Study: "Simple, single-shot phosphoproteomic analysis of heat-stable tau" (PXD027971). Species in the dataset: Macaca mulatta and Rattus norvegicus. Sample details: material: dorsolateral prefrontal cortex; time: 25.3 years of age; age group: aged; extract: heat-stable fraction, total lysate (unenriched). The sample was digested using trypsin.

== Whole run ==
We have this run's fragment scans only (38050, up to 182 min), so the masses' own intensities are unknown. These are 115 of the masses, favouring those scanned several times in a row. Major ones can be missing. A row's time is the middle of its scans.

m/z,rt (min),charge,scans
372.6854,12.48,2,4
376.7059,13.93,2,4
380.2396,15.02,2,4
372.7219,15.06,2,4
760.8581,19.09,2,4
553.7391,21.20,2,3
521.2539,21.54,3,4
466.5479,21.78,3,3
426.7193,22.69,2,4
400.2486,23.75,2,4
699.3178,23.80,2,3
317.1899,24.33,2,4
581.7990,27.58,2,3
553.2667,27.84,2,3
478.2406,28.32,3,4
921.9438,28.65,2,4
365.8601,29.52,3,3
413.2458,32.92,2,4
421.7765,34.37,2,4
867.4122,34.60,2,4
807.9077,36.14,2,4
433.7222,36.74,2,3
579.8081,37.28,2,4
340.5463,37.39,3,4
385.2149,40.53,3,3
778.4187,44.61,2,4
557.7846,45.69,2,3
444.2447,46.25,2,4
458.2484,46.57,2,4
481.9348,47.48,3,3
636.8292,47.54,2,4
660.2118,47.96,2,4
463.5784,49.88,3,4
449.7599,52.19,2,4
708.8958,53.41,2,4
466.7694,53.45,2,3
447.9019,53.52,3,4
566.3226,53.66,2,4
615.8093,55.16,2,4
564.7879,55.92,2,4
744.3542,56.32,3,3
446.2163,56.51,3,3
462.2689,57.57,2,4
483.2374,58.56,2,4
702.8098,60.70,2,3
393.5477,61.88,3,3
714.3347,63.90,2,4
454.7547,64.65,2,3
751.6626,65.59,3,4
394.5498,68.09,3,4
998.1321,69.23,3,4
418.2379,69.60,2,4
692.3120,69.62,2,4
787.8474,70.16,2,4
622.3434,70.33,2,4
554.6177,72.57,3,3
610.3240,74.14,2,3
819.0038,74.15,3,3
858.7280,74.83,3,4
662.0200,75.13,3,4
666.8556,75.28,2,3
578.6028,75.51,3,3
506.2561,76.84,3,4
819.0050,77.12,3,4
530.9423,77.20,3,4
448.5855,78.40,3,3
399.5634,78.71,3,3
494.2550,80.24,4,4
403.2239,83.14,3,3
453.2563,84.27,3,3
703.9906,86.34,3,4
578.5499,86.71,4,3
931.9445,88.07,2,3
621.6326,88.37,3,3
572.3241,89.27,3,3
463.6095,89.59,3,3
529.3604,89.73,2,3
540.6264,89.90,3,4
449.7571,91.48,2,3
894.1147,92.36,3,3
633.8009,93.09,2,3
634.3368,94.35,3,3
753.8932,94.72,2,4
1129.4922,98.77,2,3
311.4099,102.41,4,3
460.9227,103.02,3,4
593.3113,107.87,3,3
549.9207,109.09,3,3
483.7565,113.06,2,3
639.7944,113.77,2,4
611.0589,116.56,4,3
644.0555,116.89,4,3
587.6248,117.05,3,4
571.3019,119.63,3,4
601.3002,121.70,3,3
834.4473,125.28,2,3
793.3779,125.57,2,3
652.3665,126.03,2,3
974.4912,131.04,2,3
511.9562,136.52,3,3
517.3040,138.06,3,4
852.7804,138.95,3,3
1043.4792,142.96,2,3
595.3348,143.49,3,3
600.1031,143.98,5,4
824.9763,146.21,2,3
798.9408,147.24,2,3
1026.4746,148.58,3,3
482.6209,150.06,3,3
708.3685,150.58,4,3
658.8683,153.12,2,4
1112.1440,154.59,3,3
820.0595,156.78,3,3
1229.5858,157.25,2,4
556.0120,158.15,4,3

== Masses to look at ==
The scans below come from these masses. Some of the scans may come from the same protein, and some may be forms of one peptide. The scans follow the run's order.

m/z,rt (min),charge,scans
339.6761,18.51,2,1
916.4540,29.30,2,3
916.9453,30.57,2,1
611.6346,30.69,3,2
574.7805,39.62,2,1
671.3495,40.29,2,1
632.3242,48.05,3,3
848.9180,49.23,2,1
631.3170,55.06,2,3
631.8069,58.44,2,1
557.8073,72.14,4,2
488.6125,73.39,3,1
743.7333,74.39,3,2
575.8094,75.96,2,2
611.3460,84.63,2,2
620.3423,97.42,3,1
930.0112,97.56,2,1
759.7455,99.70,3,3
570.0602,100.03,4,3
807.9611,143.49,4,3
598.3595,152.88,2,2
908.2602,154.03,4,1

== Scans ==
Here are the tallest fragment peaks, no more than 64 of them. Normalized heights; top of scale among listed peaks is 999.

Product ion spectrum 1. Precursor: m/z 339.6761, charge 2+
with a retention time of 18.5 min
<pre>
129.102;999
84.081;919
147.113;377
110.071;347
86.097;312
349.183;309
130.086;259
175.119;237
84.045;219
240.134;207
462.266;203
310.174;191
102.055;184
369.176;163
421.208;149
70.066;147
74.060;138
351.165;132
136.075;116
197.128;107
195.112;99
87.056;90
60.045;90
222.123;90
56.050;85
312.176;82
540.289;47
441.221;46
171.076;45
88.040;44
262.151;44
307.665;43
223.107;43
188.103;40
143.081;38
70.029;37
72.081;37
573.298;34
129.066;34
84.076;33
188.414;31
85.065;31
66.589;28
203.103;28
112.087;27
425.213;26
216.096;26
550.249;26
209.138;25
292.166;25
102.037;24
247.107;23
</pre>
Peptide call: no peptide assigned

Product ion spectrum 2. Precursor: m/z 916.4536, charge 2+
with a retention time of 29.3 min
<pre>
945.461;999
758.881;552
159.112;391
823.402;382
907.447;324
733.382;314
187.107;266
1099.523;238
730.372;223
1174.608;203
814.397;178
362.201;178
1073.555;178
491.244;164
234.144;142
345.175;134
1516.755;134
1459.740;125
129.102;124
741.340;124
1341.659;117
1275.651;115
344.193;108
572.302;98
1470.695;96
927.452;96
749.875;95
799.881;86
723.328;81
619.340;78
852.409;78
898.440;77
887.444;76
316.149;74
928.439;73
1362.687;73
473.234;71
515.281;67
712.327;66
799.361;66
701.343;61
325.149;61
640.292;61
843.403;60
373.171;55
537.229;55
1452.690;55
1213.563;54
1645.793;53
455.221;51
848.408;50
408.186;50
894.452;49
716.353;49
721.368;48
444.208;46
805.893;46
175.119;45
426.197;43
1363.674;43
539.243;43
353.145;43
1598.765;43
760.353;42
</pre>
Peptide call: SVEGPSTTKPDNKEQSK, probability 99%
What each peak is: y1-H2O at 129.102, a2 at 159.112, b2 at 187.107, y2 at 234.144, b3 at 316.149, y3-H2O at 344.193, y3-NH3 at 345.175, y3 at 362.201, b4 at 373.171, internal-KPDN at 455.221, y8²⁺ at 473.234, y4 at 491.244, internal-PSTTK at 515.281, b6-H2O at 539.243, y5 at 619.340, b7-H2O at 640.292, internal-PDNKEQ at 712.327, y6-NH3 at 716.353, y13-H2O²⁺ at 721.368, y13²⁺ at 730.372, y6 at 733.382, b8-H2O at 741.340, y14-H2O²⁺ at 749.875, y14²⁺ at 758.881, b15²⁺ at 799.881, y15-H2O²⁺ at 814.397, y15²⁺ at 823.402, b16²⁺ at 843.403, y7 at 848.408, b9 at 887.444, p-H2O²⁺ at 907.447, y8-H2O at 927.452, y8-NH3 at 928.439, y8 at 945.461, y9 at 1073.555, b11 at 1099.523, y10 at 1174.608, b12 at 1213.563, y11 at 1275.651, b13 at 1341.659, y12 at 1362.687, b14-H2O at 1452.690, y13 at 1459.740, b14 at 1470.695, y14 at 1516.755, b15 at 1598.765, y15 at 1645.793

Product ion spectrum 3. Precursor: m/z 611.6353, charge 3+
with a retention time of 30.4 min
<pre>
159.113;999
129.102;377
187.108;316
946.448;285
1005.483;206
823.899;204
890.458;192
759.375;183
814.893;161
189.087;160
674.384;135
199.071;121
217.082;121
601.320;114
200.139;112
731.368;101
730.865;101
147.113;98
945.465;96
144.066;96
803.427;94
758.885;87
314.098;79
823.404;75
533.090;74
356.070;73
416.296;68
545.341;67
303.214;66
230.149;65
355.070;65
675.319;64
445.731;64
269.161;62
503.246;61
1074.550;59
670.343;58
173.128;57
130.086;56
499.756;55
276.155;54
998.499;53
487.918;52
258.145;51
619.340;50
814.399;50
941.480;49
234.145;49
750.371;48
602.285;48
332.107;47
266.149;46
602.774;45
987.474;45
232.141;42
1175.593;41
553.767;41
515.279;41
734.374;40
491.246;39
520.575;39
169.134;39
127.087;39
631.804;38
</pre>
Relative to scan 2, this peptide measures about 0.99 Da heavier. Recurring here: that scan's b2, y2, y4 and y5. Shifted by that mass, divided by the ion's charge: scan 2's y6 to 734.374, y8 to 946.448, y9 to 1074.550, y10 to 1175.593, y13²⁺ to 730.865.
Peptide call: SVEGPSTTKPDN[+0.9840]KEQSK, probability 98%
What each peak is: y1-H2O at 129.102, y1-NH3 at 130.086, y1 at 147.113, a2 at 159.113, b2 at 187.108, internal-ST at 189.087, internal-TK at 230.149, y2 at 234.145, internal-KE at 258.145, y4 at 491.246, internal-PSTTK at 515.279, y5 at 619.340, y13²⁺ at 730.865, y13²⁺ iso1 at 731.368, y6 at 734.374, y14-H2O²⁺ at 750.371, y14²⁺ at 759.375, y15-H2O²⁺ at 814.893, y15²⁺ at 823.899, y8 at 946.448, y9 at 1074.550, y10 at 1175.593

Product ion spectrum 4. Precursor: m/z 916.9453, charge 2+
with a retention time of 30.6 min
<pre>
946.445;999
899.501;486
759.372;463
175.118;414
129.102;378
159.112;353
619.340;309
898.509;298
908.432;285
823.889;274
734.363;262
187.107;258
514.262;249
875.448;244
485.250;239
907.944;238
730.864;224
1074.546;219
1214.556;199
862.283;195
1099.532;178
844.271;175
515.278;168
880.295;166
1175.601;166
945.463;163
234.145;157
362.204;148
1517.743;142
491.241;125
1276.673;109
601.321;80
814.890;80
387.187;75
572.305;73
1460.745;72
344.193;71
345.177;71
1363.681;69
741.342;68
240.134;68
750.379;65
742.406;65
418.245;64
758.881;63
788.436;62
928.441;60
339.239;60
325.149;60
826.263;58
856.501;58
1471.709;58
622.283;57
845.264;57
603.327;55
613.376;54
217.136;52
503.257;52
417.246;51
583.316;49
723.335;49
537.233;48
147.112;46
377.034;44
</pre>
The same neutral mass as scan 3, at another charge and at about the same time. The peaks in common include scan 3's y5, y6, y8, y9, y10, y13²⁺, y14²⁺ and y15²⁺.
Peptide call: SVEGPSTTKPDN[+0.9840]KEQSK, probability 99%
What each peak is: y1-H2O at 129.102, y1 at 147.112, a2 at 159.112, b2 at 187.107, y2 at 234.145, y3-H2O at 344.193, y3-NH3 at 345.177, y3 at 362.204, internal-PSTT at 387.187, y4 at 491.241, internal-PSTTK at 515.278, y5-H2O at 601.321, y5 at 619.340, y13²⁺ at 730.864, y6 at 734.363, b8-H2O at 741.342, y14-H2O²⁺ at 750.379, y14²⁺ at 759.372, y15-H2O²⁺ at 814.890, y15²⁺ at 823.889, p-H2O²⁺ at 907.944, p-NH3²⁺ at 908.432, y8-H2O at 928.441, y8 at 946.445, y9 at 1074.546, b11 at 1099.532, y10 at 1175.601, b12 at 1214.556, y12 at 1363.681, y13 at 1460.745, b14 at 1471.709, y14 at 1517.743

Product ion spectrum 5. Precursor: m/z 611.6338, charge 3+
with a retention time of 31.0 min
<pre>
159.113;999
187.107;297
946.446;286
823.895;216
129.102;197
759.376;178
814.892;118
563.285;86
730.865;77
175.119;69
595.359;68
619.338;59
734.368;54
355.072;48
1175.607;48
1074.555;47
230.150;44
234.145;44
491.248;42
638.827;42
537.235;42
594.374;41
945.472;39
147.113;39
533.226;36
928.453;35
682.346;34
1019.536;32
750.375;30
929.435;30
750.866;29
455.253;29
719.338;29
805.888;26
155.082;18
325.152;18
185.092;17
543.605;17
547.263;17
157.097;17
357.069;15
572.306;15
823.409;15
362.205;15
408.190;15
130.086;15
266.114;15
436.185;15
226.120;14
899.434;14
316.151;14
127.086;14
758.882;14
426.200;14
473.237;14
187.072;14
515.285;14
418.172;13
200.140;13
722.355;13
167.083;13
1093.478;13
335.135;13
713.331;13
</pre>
Same neutral mass as scan 4, in a different charge state and at about the same time. The peaks in common include that scan's y5, y6, y8, y9, y10, y13²⁺, y14²⁺ and y15²⁺.
Peptide call: SVEGPSTTKPDN[+0.9840]KEQSK, probability 99%
What each peak is: internal-GP-CO at 127.086, y1-H2O at 129.102, y1-NH3 at 130.086, y1 at 147.113, internal-GP at 155.082, internal-PS-CO at 157.097, a2 at 159.113, internal-PS-H2O at 167.083, internal-PS at 185.092, internal-EG at 187.072, b2 at 187.107, internal-TK at 230.150, y2 at 234.145, b3 at 316.151, y3 at 362.205, y4-H2O at 473.237, y4 at 491.248, internal-PSTTK at 515.285, y5 at 619.338, y11²⁺ at 638.827, y12²⁺ at 682.346, y13-NH3²⁺ at 722.355, y13²⁺ at 730.865, y6 at 734.368, y14-H2O²⁺ at 750.375, y14-NH3²⁺ at 750.866, y14²⁺ at 759.376, y15-H2O²⁺ at 814.892, y15²⁺ at 823.895, y8-H2O at 928.453, y8-NH3 at 929.435, y8 at 946.446, y9 at 1074.555, y10 at 1175.607

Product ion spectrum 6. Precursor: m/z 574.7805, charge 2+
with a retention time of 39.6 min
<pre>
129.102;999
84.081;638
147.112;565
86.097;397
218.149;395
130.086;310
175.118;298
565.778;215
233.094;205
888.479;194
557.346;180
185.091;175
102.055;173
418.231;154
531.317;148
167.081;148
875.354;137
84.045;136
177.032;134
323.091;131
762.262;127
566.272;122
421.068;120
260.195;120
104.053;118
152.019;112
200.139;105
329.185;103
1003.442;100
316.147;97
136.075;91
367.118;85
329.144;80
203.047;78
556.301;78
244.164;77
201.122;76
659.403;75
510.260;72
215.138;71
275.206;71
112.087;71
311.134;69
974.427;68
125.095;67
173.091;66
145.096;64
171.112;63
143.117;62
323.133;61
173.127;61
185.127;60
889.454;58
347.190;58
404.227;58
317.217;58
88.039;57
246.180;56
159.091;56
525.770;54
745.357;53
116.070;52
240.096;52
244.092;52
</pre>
Peptide call: EMN[+0.9840]NKLAEAK, probability 50%; else EMNN[+0.9840]KLAEAK, probability 45%
What each peak is (best match): E-H2O immonium at 84.045, K-NH3 immonium at 84.081, L/I immonium at 86.097, a1 at 102.055, M immonium at 104.053, y1-H2O at 129.102, y1-NH3 at 130.086, y1 at 147.112, y2-H2O at 200.139, y2-NH3 at 201.122, y2 at 218.149, a2 at 233.094, y3-H2O at 329.185, y3 at 347.190, y4 at 418.231, y9²⁺ at 510.260, y5 at 531.317, p-H2O²⁺ at 565.778, p-NH3²⁺ at 566.272, y6 at 659.403, y8 at 888.479

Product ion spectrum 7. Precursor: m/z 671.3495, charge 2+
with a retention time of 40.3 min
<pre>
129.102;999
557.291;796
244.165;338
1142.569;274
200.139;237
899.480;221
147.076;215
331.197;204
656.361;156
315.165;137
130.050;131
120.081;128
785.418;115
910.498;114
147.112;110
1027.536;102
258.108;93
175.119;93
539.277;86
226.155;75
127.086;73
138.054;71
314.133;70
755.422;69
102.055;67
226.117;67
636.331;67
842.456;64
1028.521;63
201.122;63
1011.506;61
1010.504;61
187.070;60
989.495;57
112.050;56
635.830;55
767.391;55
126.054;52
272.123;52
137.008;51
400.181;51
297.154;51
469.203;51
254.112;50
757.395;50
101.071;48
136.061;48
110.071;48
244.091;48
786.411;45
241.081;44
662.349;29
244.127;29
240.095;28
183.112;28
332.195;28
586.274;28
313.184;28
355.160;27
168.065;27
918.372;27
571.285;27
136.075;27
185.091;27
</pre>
Peptide call: AKDQGSVVPESPK, probability 90%
What each peak is: Q immonium at 101.071, E immonium at 102.055, y1-H2O at 129.102, y1 at 147.112, b2-NH3 at 183.112, internal-SP at 185.091, b2 at 200.139, y2-H2O at 226.155, internal-DQ at 244.091, internal-KD at 244.127, y2 at 244.165, b3-H2O at 297.154, y3-H2O at 313.184, internal-PES at 314.133, b3 at 315.165, y3 at 331.197, y5-H2O at 539.277, y5 at 557.291, y12²⁺ at 635.830, y12²⁺ iso1 at 636.331, y6 at 656.361, p-H2O²⁺ at 662.349, y7 at 755.422, b8 at 785.418, y8 at 842.456, y9 at 899.480, y10-NH3 at 1010.504, b10 at 1011.506, y10 at 1027.536, y11 at 1142.569

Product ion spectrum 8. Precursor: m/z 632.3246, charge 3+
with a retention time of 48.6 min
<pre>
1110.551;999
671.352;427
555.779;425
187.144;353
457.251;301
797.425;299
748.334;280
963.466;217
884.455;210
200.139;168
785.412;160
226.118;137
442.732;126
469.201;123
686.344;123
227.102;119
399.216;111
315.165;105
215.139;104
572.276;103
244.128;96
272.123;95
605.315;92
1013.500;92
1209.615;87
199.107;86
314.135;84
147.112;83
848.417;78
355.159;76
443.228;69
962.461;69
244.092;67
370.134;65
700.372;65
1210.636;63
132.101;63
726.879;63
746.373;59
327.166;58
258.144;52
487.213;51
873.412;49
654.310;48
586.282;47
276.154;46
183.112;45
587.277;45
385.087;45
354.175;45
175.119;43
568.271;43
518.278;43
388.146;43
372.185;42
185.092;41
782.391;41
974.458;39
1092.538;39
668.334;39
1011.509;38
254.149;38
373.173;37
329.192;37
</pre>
Compared with scan 7, this peptide measures about 553.27 Da heavier. Shared peaks include scan 7's b2, b3, b8 and b10. Shifted by that mass: scan 7's y1 to 700.372 (y6 here), y2 to 797.425 (y7 here), y3 to 884.455 (y8 here), y5 to 1110.551 (y10 here), y6 to 1209.615 (y11 here).
Peptide call: AKDQGSVVPESPKDQGPR, probability 99%
What each peak is: y1 at 175.119, b2-NH3 at 183.112, internal-SP at 185.092, internal-PE-CO at 199.107, b2 at 200.139, internal-PE at 227.102, internal-DQ at 244.092, internal-KD at 244.128, internal-PES at 314.135, b3 at 315.165, y3 at 329.192, internal-KDQ at 372.185, internal-DQGS at 388.146, y7²⁺ at 399.216, y8²⁺ at 442.732, b4 at 443.228, y4 at 457.251, y10²⁺ at 555.779, y5 at 572.276, b6 at 587.277, y11²⁺ at 605.315, internal-PESPKD at 654.310, b7-H2O at 668.334, b7 at 686.344, y6 at 700.372, y14²⁺ at 726.879, y15-NH3²⁺ at 782.391, b8 at 785.412, y7 at 797.425, y16²⁺ at 848.417, y8 at 884.455, b10 at 1011.509, y9 at 1013.500, y10-H2O at 1092.538, y10 at 1110.551, y11 at 1209.615

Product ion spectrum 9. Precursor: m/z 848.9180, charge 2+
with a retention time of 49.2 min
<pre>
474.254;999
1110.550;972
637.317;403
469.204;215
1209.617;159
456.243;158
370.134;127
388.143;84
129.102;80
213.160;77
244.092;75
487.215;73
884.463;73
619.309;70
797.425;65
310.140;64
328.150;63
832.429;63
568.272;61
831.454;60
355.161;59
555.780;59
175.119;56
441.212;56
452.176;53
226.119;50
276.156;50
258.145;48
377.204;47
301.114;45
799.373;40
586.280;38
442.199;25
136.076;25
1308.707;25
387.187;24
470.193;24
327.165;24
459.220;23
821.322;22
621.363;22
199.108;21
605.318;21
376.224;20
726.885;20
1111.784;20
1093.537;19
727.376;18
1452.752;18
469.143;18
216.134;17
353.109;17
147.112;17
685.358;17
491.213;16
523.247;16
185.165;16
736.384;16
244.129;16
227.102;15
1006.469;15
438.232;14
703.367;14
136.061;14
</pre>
Peptide call: DQGSVVPESPKDQGPR as its M+1 isotope, probability 99%
What each peak is: y1 at 175.119, internal-PE-CO at 199.108, internal-KD-CO at 216.134, internal-PE at 227.102, b2 at 244.092, internal-KD at 244.129, b3 at 301.114, b4-H2O at 370.134, b4 at 388.143, a5 at 459.220, b5-H2O at 469.204, b5-NH3 at 470.193, b5 at 487.215, y10²⁺ at 555.780, b6-H2O at 568.272, b6 at 586.280, y11²⁺ at 605.318, y14²⁺ at 726.885, y7 at 797.425, y8 at 884.463, y10-NH3 at 1093.537, y10 at 1110.550, y11 at 1209.617, y12 at 1308.707, y14 at 1452.752

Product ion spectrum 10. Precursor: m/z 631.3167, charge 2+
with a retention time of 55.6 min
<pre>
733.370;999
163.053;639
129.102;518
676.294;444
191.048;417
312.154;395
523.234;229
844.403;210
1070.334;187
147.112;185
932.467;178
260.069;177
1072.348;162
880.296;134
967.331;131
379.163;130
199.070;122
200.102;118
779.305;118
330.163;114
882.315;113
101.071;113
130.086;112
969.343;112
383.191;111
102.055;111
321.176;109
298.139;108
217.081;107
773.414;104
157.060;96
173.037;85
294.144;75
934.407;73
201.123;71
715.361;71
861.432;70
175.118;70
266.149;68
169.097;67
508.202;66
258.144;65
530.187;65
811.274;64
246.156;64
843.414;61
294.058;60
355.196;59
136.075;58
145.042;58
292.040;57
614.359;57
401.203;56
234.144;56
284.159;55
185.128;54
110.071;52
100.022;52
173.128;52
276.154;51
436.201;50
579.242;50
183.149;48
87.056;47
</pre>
Peptide call: ESLAQPISDSSK, probability 99%
What each peak is: Q immonium at 101.071, a1 at 102.055, y1-H2O at 129.102, y1-NH3 at 130.086, y1 at 147.112, b2-H2O at 199.070, b2 at 217.081, y2 at 234.144, b3-H2O at 312.154, y3 at 321.176, b3 at 330.163, b4-H2O at 383.191, b4 at 401.203, y4 at 436.201, y5 at 523.234, y7-H2O at 715.361, y7 at 733.370, y8-H2O at 843.414, y8-NH3 at 844.403, y8 at 861.432, y9 at 932.467

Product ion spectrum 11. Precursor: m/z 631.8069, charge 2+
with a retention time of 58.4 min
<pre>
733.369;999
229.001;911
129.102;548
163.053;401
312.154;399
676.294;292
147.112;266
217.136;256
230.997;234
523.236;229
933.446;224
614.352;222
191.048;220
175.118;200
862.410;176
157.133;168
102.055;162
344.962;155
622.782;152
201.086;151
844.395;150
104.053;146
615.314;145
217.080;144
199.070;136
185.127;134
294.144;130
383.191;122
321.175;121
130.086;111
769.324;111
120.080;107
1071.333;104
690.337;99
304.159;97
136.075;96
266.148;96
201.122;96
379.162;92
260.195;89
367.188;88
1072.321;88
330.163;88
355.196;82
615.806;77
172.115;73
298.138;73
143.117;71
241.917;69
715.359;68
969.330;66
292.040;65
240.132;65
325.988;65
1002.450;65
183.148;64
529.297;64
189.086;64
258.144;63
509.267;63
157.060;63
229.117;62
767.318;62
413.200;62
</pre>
Compared with scan 10, the neutral mass is about 0.98 Da heavier. Shared peaks include that scan's b2, b3, y1, y3, y5 and y7. Moved by the same mass: scan 10's y8 to 862.410, y9 to 933.446.
Peptide call: ESLAQ[+0.9840]PISDSSK, probability 99%
What each peak is: a1 at 102.055, y1-H2O at 129.102, y1-NH3 at 130.086, y1 at 147.112, a2 at 189.086, b2-H2O at 199.070, b2 at 217.080, internal-AQ[+0.9840]P at 298.138, b3-H2O at 312.154, y3 at 321.175, b3 at 330.163, y7²⁺ at 367.188, b4-H2O at 383.191, internal-PISD at 413.200, y5 at 523.236, y7-H2O at 715.359, y7 at 733.369, y8-H2O at 844.395, y8 at 862.410, y9 at 933.446

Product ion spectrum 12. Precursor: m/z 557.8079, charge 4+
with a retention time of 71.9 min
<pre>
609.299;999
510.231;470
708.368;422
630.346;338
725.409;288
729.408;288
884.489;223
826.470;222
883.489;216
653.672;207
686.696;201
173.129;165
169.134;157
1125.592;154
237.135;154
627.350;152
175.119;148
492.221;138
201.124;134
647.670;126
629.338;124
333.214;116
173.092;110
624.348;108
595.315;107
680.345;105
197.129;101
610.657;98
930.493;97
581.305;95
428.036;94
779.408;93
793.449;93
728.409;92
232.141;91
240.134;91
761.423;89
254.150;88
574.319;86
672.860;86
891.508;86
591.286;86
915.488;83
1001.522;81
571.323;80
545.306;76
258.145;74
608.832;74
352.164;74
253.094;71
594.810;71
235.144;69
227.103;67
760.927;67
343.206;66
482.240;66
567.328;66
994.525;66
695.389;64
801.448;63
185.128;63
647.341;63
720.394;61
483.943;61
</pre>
Peptide call: VHDSAVVAPVKNQGPVAPESVK, probability 99%
What each peak is: internal-PV-CO at 169.134, internal-PV at 197.129, internal-PE at 227.103, b2 at 237.135, internal-SAV-H2O at 240.134, internal-HD at 253.094, internal-GPV at 254.150, internal-SAV at 258.145, y3 at 333.214, b3 at 352.164, a5 at 482.240, y14³⁺ at 483.943, b5-H2O at 492.221, b5 at 510.231, internal-PVKNQ at 567.328, a6 at 581.305, b6-H2O at 591.286, b6 at 609.299, internal-PVKNQG at 624.348, y12²⁺ at 627.350, y6 at 630.346, b7 at 708.368, y14²⁺ at 725.409, y7 at 729.408, y15²⁺ at 760.927, y15²⁺ iso1 at 761.423, b8 at 779.408, y16-H2O²⁺ at 801.448, y8 at 826.470, y9 at 883.489, y9 iso1 at 884.489, y10-NH3 at 994.525, y11 at 1125.592

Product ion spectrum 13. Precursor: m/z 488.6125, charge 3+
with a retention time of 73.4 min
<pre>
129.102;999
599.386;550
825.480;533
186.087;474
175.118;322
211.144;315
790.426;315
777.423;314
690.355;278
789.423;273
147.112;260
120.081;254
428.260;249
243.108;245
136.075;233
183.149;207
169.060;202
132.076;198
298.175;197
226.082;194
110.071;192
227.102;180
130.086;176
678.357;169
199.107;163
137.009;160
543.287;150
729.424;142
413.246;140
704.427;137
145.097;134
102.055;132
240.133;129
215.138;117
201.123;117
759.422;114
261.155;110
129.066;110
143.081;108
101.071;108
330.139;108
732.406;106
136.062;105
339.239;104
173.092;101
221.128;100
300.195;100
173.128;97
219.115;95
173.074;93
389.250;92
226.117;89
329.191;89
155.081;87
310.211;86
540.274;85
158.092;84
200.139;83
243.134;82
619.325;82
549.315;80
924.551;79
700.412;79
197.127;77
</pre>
Peptide call: NQSPIVPEPLKNK, probability 99%
What each peak is: Q immonium at 101.071, E immonium at 102.055, y1-H2O at 129.102, y1-NH3 at 130.086, y1 at 147.112, b2-NH3 at 226.082, b2 at 243.108, y2 at 261.155, internal-SPI at 298.175, y5²⁺ at 300.195, internal-PIV at 310.211, b3 at 330.139, internal-PLK at 339.239, y3 at 389.250, y7²⁺ at 413.246, b5 at 540.274, y5 at 599.386, y7 at 825.480, y8 at 924.551

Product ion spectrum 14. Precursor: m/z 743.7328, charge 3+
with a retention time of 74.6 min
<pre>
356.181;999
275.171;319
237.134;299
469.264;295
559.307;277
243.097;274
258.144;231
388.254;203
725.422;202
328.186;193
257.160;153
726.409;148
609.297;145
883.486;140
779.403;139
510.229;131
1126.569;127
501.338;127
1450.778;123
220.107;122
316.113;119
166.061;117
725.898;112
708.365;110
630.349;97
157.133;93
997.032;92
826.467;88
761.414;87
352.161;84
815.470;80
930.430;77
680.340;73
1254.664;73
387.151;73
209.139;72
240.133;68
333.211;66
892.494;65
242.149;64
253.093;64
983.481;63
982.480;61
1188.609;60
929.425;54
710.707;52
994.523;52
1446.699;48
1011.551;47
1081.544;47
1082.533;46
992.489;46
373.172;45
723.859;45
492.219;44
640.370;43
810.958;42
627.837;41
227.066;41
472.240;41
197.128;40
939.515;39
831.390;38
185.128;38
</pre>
Compared with scan 12, the neutral mass is about 0.97 Da heavier. Shared peaks include that scan's b5, b6, b7, b8, y3, y6, y8 and y9. Shifted by that mass, divided by the ion's charge: that scan's y11 to 1126.569, y12²⁺ to 627.837, y14²⁺ to 725.898, y15²⁺ to 761.414.
Peptide call: VHDSAVVAPVKN[+0.9840]QGPVAPESVK, probability 95%
What each peak is: a2 at 209.139, b2 at 237.134, internal-SAV-H2O at 240.133, internal-SAV at 258.144, y3 at 333.211, b3 at 352.161, internal-DSAV at 373.172, b5-H2O at 492.219, b5 at 510.229, y5 at 559.307, b6 at 609.297, y12²⁺ at 627.837, y6 at 630.349, b7 at 708.365, y21³⁺ at 710.707, y14²⁺ at 725.898, y15²⁺ at 761.414, b8 at 779.403, y8 at 826.467, y9 at 883.486, y19²⁺ at 939.515, y10-NH3 at 994.523, y20²⁺ at 997.032, y10 at 1011.551, y11 at 1126.569, y12 at 1254.664, y14 at 1450.778

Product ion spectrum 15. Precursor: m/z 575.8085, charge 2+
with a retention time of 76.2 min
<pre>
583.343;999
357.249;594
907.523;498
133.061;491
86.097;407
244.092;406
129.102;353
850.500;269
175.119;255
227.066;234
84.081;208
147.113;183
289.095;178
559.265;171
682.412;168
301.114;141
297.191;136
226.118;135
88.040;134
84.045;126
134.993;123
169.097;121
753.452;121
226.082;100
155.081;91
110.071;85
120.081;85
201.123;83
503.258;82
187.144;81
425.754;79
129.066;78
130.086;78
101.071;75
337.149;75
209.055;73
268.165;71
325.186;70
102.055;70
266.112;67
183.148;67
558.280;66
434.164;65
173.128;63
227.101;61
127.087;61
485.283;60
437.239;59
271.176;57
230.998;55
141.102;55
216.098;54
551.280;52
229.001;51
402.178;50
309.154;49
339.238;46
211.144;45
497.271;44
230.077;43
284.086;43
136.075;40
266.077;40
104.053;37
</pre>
Peptide call: DQGPAVPEPLK, probability 99%
What each peak is: E-H2O immonium at 84.045, K-NH3 immonium at 84.081, L/I immonium at 86.097, a1 at 88.040, Q immonium at 101.071, E immonium at 102.055, internal-GP-CO at 127.087, y1-H2O at 129.102, y1-NH3 at 130.086, internal-PA-CO at 141.102, y1 at 147.113, internal-GP at 155.081, internal-PA at 169.097, internal-PL-CO at 183.148, internal-PL at 211.144, a2 at 216.098, b2-H2O at 226.082, internal-GPA at 226.118, b2-NH3 at 227.066, internal-PE at 227.101, b2 at 244.092, internal-PAV at 268.165, b3-NH3 at 284.086, b3 at 301.114, internal-GPAV at 325.186, y3-H2O at 339.238, y3 at 357.249, y8²⁺ at 425.754, internal-PEPL at 437.239, y5 at 583.343, y6 at 682.412, y7 at 753.452, y8 at 850.500, y9 at 907.523

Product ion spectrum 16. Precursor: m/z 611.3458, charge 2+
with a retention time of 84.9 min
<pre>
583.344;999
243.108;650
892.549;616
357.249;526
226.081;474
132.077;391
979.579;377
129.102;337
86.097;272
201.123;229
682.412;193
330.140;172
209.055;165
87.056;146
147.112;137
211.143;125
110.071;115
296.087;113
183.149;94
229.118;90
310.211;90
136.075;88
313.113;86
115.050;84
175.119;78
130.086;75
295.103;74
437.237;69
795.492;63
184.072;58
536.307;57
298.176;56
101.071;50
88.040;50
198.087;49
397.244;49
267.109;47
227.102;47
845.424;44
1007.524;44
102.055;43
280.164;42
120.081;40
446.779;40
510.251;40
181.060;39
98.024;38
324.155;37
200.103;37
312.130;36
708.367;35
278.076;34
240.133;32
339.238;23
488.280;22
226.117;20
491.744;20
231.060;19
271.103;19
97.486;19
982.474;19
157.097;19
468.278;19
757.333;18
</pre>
Against scan 13, the neutral mass is about 242.14 Da lighter. The peaks in common include scan 13's b2, b3 and y1. Moved by the same mass: that scan's y5 to 357.249 (y3 here), y7 to 583.344 (y5 here), y8 to 682.412 (y6 here).
Peptide call: NQSPIVPEPLK, probability 99%
What each peak is: L/I immonium at 86.097, a1 at 87.056, Q immonium at 101.071, E immonium at 102.055, y1-H2O at 129.102, y1-NH3 at 130.086, y1 at 147.112, internal-PI-CO at 183.149, internal-PI at 211.143, b2-NH3 at 226.081, internal-PE at 227.102, b2 at 243.108, internal-SPI-H2O at 280.164, internal-SPI at 298.176, internal-PIV at 310.211, b3-H2O at 312.130, b3-NH3 at 313.113, internal-PEP at 324.155, b3 at 330.140, y3-H2O at 339.238, y3 at 357.249, internal-SPIV at 397.244, internal-PEPL at 437.237, y8²⁺ at 446.779, y4-H2O at 468.278, internal-PIVPE at 536.307, y5 at 583.344, y6 at 682.412, y7 at 795.492, y8 at 892.549, y9 at 979.579

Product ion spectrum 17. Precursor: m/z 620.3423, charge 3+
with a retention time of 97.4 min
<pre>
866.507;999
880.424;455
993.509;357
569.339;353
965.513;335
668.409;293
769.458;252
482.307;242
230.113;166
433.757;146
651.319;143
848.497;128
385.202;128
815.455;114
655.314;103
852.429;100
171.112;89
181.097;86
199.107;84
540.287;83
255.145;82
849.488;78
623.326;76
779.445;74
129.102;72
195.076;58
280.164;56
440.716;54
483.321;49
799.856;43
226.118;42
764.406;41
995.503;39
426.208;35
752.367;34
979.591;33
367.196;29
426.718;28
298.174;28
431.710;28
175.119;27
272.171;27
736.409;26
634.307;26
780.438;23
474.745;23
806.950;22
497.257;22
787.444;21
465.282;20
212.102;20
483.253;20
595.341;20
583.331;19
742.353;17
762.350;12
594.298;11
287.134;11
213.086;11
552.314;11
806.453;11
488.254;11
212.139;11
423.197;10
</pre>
Peptide call: TQGPRDPQLPTVSPLPR, probability 99%
What each peak is: internal-PT-CO at 171.112, y1 at 175.119, internal-PT-H2O at 181.097, internal-PT at 199.107, b2-H2O at 212.102, b2-NH3 at 213.086, internal-PQ at 226.118, b2 at 230.113, y2-NH3 at 255.145, y2 at 272.171, internal-PTV-H2O at 280.164, b3 at 287.134, internal-PTV at 298.174, internal-GPRD at 426.208, b8-H2O²⁺ at 431.710, y8²⁺ at 433.757, b8²⁺ at 440.716, y4-NH3 at 465.282, y4 at 482.307, b9-H2O²⁺ at 488.254, b9²⁺ at 497.257, b5 at 540.287, y5-NH3 at 552.314, y5 at 569.339, internal-PRDPQ at 594.298, internal-PTVSPL at 595.341, b6 at 655.314, y6 at 668.409, b7 at 752.367, y7 at 769.458, y15-H2O²⁺ at 806.453, y15²⁺ at 815.455, y8-H2O at 848.497, y8-NH3 at 849.488, a8 at 852.429, y8 at 866.507, b8 at 880.424, a9 at 965.513, y9 at 979.591, b9 at 993.509

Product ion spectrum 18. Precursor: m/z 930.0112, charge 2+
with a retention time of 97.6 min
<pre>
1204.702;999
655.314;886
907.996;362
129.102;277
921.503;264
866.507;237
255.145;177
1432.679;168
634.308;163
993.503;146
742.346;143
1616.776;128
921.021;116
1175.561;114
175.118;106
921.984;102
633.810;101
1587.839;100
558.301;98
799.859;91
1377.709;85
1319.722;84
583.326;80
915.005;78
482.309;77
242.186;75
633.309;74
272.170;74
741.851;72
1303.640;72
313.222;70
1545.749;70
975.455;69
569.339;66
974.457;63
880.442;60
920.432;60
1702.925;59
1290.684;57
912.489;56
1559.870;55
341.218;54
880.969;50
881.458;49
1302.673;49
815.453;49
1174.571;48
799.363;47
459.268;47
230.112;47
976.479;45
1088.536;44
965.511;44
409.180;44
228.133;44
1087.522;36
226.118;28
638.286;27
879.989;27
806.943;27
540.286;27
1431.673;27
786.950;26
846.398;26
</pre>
The same neutral mass as scan 17, at another charge and at about the same time. Recurring here: that scan's b6, b9, y1, y2, y4, y5, y8 and y15²⁺.
Peptide call: TQGPRDPQLPTVSPLPR, probability 99%
What each peak is: y1 at 175.118, internal-PQ at 226.118, b2 at 230.112, y2-NH3 at 255.145, y2 at 272.170, y4 at 482.309, b5 at 540.286, y5 at 569.339, b6-NH3 at 638.286, b6 at 655.314, y14²⁺ at 786.950, y15-NH3²⁺ at 806.943, y15²⁺ at 815.453, y8 at 866.507, p-NH3²⁺ at 921.503, a9 at 965.511, b9-NH3 at 976.479, b9 at 993.503, b11-NH3 at 1174.571, y11 at 1204.702, b12 at 1290.684, y12 at 1319.722, b13 at 1377.709, b15 at 1587.839

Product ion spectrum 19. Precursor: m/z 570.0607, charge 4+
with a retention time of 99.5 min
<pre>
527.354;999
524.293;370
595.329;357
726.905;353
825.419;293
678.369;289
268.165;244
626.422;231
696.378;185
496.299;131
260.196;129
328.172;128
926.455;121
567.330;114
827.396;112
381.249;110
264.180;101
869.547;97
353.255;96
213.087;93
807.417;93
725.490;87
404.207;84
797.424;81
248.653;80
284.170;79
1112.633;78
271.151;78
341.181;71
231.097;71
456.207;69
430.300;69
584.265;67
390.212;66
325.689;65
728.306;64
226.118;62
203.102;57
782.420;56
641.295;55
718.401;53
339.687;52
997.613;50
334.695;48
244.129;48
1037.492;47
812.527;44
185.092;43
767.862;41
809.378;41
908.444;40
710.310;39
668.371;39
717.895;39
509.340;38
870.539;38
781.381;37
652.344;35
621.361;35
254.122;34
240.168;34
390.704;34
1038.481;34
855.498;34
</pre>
Peptide call: NRGPVATEPDKDQGSVVPGLLK, probability 99%
What each peak is: internal-PD-CO at 185.092, internal-TE-CO at 203.102, internal-PD at 213.087, internal-TE at 231.097, internal-DK at 244.129, b2-NH3 at 254.122, y2 at 260.196, y5²⁺ at 264.180, internal-PVA at 268.165, b2 at 271.151, b3 at 328.172, b7-H2O²⁺ at 339.687, internal-PDK at 341.181, internal-PGLL at 381.249, b8-H2O²⁺ at 404.207, y4 at 430.300, internal-PDKD at 456.207, a5 at 496.299, b5 at 524.293, y5 at 527.354, internal-PDKDQ at 584.265, b6 at 595.329, y6 at 626.422, b7 at 696.378, y14-H2O²⁺ at 717.895, y14-H2O²⁺ iso1 at 718.401, y7 at 725.490, y14²⁺ at 726.905, b15-H2O²⁺ at 767.862, y15-H2O²⁺ at 782.420, a8 at 797.424, b8-H2O at 807.417, y8 at 812.527, b8 at 825.419, y9 at 869.547, b10 at 1037.492, y11 at 1112.633

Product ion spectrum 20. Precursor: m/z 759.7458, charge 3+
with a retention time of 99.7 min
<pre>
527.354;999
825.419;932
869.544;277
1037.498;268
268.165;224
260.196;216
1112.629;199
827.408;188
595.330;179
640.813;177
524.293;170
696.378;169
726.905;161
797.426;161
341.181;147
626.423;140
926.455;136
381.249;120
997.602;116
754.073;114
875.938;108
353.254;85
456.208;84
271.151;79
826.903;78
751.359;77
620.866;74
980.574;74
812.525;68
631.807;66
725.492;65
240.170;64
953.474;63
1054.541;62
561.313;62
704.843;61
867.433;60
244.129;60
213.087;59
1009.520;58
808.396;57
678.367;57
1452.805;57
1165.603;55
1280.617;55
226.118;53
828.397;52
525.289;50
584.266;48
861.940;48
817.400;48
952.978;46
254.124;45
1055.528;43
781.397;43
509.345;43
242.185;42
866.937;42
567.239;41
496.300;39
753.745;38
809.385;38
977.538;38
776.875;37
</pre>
The same neutral mass as scan 19, in a different charge state and at about the same time. Shared peaks include scan 19's y2, y5, y6, y7, y8, y9, y11 and y14²⁺.
Peptide call: NRGPVATEPDKDQGSVVPGLLK, probability 99%
What each peak is: internal-PD at 213.087, y2-H2O at 242.185, internal-DK at 244.129, b2-NH3 at 254.124, y2 at 260.196, internal-PVA at 268.165, b2 at 271.151, internal-PDK at 341.181, internal-PGLL at 381.249, internal-PDKD at 456.208, a5 at 496.300, b5 at 524.293, y5 at 527.354, internal-PDKDQ at 584.266, b6 at 595.330, y12²⁺ at 620.866, y6 at 626.423, b12-H2O²⁺ at 631.807, b12²⁺ at 640.813, b7 at 696.378, b13²⁺ at 704.843, y7 at 725.492, y14²⁺ at 726.905, p-H2O³⁺ at 753.745, p-NH3³⁺ at 754.073, b15²⁺ at 776.875, a8 at 797.426, b8-NH3 at 808.396, y8 at 812.525, b16-H2O²⁺ at 817.400, b8 at 825.419, b17-H2O²⁺ at 866.937, b17-NH3²⁺ at 867.433, y9 at 869.544, b17²⁺ at 875.938, b19²⁺ at 952.978, b19²⁺ iso1 at 953.474, y10-NH3 at 980.574, y10 at 997.602, b20²⁺ at 1009.520, b10 at 1037.498, y11 at 1112.629, b11 at 1165.603, b12 at 1280.617, y14 at 1452.805

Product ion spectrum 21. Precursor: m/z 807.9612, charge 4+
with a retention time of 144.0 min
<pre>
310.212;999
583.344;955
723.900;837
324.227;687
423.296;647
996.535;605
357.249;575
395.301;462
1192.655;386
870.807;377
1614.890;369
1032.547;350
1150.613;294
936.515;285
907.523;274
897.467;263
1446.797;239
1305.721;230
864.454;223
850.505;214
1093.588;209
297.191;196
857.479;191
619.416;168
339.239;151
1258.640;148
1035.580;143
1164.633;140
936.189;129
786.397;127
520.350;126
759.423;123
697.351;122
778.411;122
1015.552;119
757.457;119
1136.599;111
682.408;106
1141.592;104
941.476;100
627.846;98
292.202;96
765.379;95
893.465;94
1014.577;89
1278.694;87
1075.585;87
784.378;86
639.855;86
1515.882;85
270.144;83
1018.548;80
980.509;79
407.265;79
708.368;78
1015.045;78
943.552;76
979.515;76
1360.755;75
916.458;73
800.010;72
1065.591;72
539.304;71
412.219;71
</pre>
Compared with scan 15, the neutral mass is about 2078.21 Da heavier. Shared peaks include scan 15's y3, y5, y6, y8 and y9.
Peptide call: VPIIPVPLKDQDSLVPAPAKDQGPAVPEPLK, probability 99%
What each peak is: b3-H2O at 292.202, internal-PAK at 297.191, b3 at 310.212, internal-PII at 324.227, y3-H2O at 339.239, y3 at 357.249, a4 at 395.301, internal-IPVP at 407.265, internal-PAKD at 412.219, b4 at 423.296, b5 at 520.350, y5 at 583.344, b6 at 619.416, y12²⁺ at 639.855, y6 at 682.408, internal-PLKDQD at 697.351, y14²⁺ at 723.900, y15²⁺ at 759.423, y8 at 850.505, y17²⁺ at 857.479, y25³⁺ at 870.807, y9 at 907.523, y27³⁺ at 936.189, y27³⁺ iso1 at 936.515, y20²⁺ at 1015.045, y20²⁺ iso1 at 1015.552, y10-NH3 at 1018.548, y10 at 1035.580, y22²⁺ at 1136.599, y11 at 1150.613, y12 at 1278.694, y25²⁺ at 1305.721, y14 at 1446.797, b14 at 1515.882, y16 at 1614.890

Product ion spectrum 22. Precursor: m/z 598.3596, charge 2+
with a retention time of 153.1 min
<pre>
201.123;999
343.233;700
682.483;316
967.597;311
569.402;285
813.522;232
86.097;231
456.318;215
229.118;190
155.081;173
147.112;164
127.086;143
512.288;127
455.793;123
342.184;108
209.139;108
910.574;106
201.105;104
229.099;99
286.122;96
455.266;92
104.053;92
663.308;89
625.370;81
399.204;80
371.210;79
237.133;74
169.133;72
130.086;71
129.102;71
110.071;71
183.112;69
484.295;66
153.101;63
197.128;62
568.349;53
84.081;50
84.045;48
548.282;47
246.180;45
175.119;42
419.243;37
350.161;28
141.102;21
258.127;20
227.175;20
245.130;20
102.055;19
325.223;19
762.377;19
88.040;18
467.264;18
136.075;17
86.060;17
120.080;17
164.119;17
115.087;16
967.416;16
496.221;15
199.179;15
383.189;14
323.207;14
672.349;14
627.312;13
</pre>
Peptide call: DLGPMILLPVK, probability 99%
What each peak is: K-NH3 immonium at 84.081, L/I immonium at 86.097, a1 at 88.040, M immonium at 104.053, internal-GP-CO at 127.086, y1-H2O at 129.102, y1-NH3 at 130.086, y1 at 147.112, internal-GP at 155.081, internal-PV-CO at 169.133, internal-PV at 197.128, internal-IL-CO at 199.179, internal-PM-CO at 201.105, a2 at 201.123, internal-IL at 227.175, internal-PM at 229.099, b2 at 229.118, internal-MI at 245.130, y2 at 246.180, internal-GPM at 286.122, y3-H2O at 325.223, internal-PMI at 342.184, y3 at 343.233, b4 at 383.189, internal-LGPM at 399.204, internal-PMIL at 455.266, y8²⁺ at 455.793, y4 at 456.318, b5-H2O at 496.221, internal-PMILL at 568.349, y5 at 569.402, b6 at 627.312, y6 at 682.483, y7 at 813.522, y8 at 910.574, y9 at 967.597

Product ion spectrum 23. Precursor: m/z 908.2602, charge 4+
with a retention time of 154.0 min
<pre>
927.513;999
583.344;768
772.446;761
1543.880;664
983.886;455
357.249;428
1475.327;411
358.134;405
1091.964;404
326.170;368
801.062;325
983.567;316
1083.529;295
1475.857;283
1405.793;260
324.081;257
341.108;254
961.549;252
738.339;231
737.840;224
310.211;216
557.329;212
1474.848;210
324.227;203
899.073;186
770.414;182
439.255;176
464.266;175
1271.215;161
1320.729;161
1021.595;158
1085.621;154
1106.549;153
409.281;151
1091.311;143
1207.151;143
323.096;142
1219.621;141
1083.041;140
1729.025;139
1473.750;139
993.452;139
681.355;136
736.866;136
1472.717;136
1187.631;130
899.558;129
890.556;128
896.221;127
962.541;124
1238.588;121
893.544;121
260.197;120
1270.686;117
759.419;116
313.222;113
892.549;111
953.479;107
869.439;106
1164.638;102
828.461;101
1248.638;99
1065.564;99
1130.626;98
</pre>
Peptide call: NQDPILPVLVKDQGPMVLQPPKNQSPIVPEPLK as its M+1 isotope, probability 70%; else NQDPILPVLVKDQGPMVLQ[+0.9840]PPKNQSPIVPEPLK, probability 15%
What each peak is (best match): y2 at 260.197, internal-LPV at 310.211, internal-PIL at 324.227, internal-DPI at 326.170, b3-NH3 at 341.108, y3 at 357.249, b3 at 358.134, internal-PVLV at 409.281, internal-DPIL at 439.255, y5 at 583.344, b6 at 681.355, b14²⁺ at 759.419, y14²⁺ at 772.446, y8 at 892.549, y8 iso1 at 893.544, y27³⁺ at 983.567, y23²⁺ at 1270.686, y14 at 1543.880

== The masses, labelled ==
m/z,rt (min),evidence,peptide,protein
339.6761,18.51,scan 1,not assigned,-
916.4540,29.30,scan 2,SVEGPSTTKPDNKEQSK,MAP6
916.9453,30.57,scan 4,SVEGPSTTKPDN[+0.9840]KEQSK,MAP6
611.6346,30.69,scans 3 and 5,SVEGPSTTKPDN[+0.9840]KEQSK,MAP6
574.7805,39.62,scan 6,EMN[+0.9840]NKLAEAK (site uncertain),MAP6
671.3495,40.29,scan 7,AKDQGSVVPESPK,MAP6
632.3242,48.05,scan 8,AKDQGSVVPESPKDQGPR,MAP6
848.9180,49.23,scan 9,DQGSVVPESPKDQGPR as its M+1 isotope,MAP6
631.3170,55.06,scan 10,ESLAQPISDSSK,MAP6
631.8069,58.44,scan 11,ESLAQ[+0.9840]PISDSSK,MAP6
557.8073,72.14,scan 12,VHDSAVVAPVKNQGPVAPESVK,MAP6
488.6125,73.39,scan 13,NQSPIVPEPLKNK,MAP6
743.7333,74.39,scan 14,VHDSAVVAPVKN[+0.9840]QGPVAPESVK,MAP6
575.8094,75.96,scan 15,DQGPAVPEPLK,MAP6
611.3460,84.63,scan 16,NQSPIVPEPLK,MAP6
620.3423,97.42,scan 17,TQGPRDPQLPTVSPLPR,MAP6
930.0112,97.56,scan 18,TQGPRDPQLPTVSPLPR,MAP6
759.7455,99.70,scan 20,NRGPVATEPDKDQGSVVPGLLK,MAP6
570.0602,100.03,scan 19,NRGPVATEPDKDQGSVVPGLLK,MAP6
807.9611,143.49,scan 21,VPIIPVPLKDQDSLVPAPAKDQGPAVPEPLK,MAP6
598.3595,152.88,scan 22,DLGPMILLPVK,MAP6
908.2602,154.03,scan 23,NQDPILPVLVKDQGPMVLQPPKNQSPIVPEPLK as its M+1 isotope (uncertain),MAP6

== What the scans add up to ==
- Scans 2, 3, 4, 5, 6, 7, 8, 9, 10, 11, 12, 13, 14, 15, 16, 17, 18, 19, 20, 21, 22 and 23: 15 peptides of Microtubule associated protein 6 (MAP6, A0A5F8AFI8). These scans cover residues 413-473, 496-506, 549-566 and 672-776 of its 792 residues.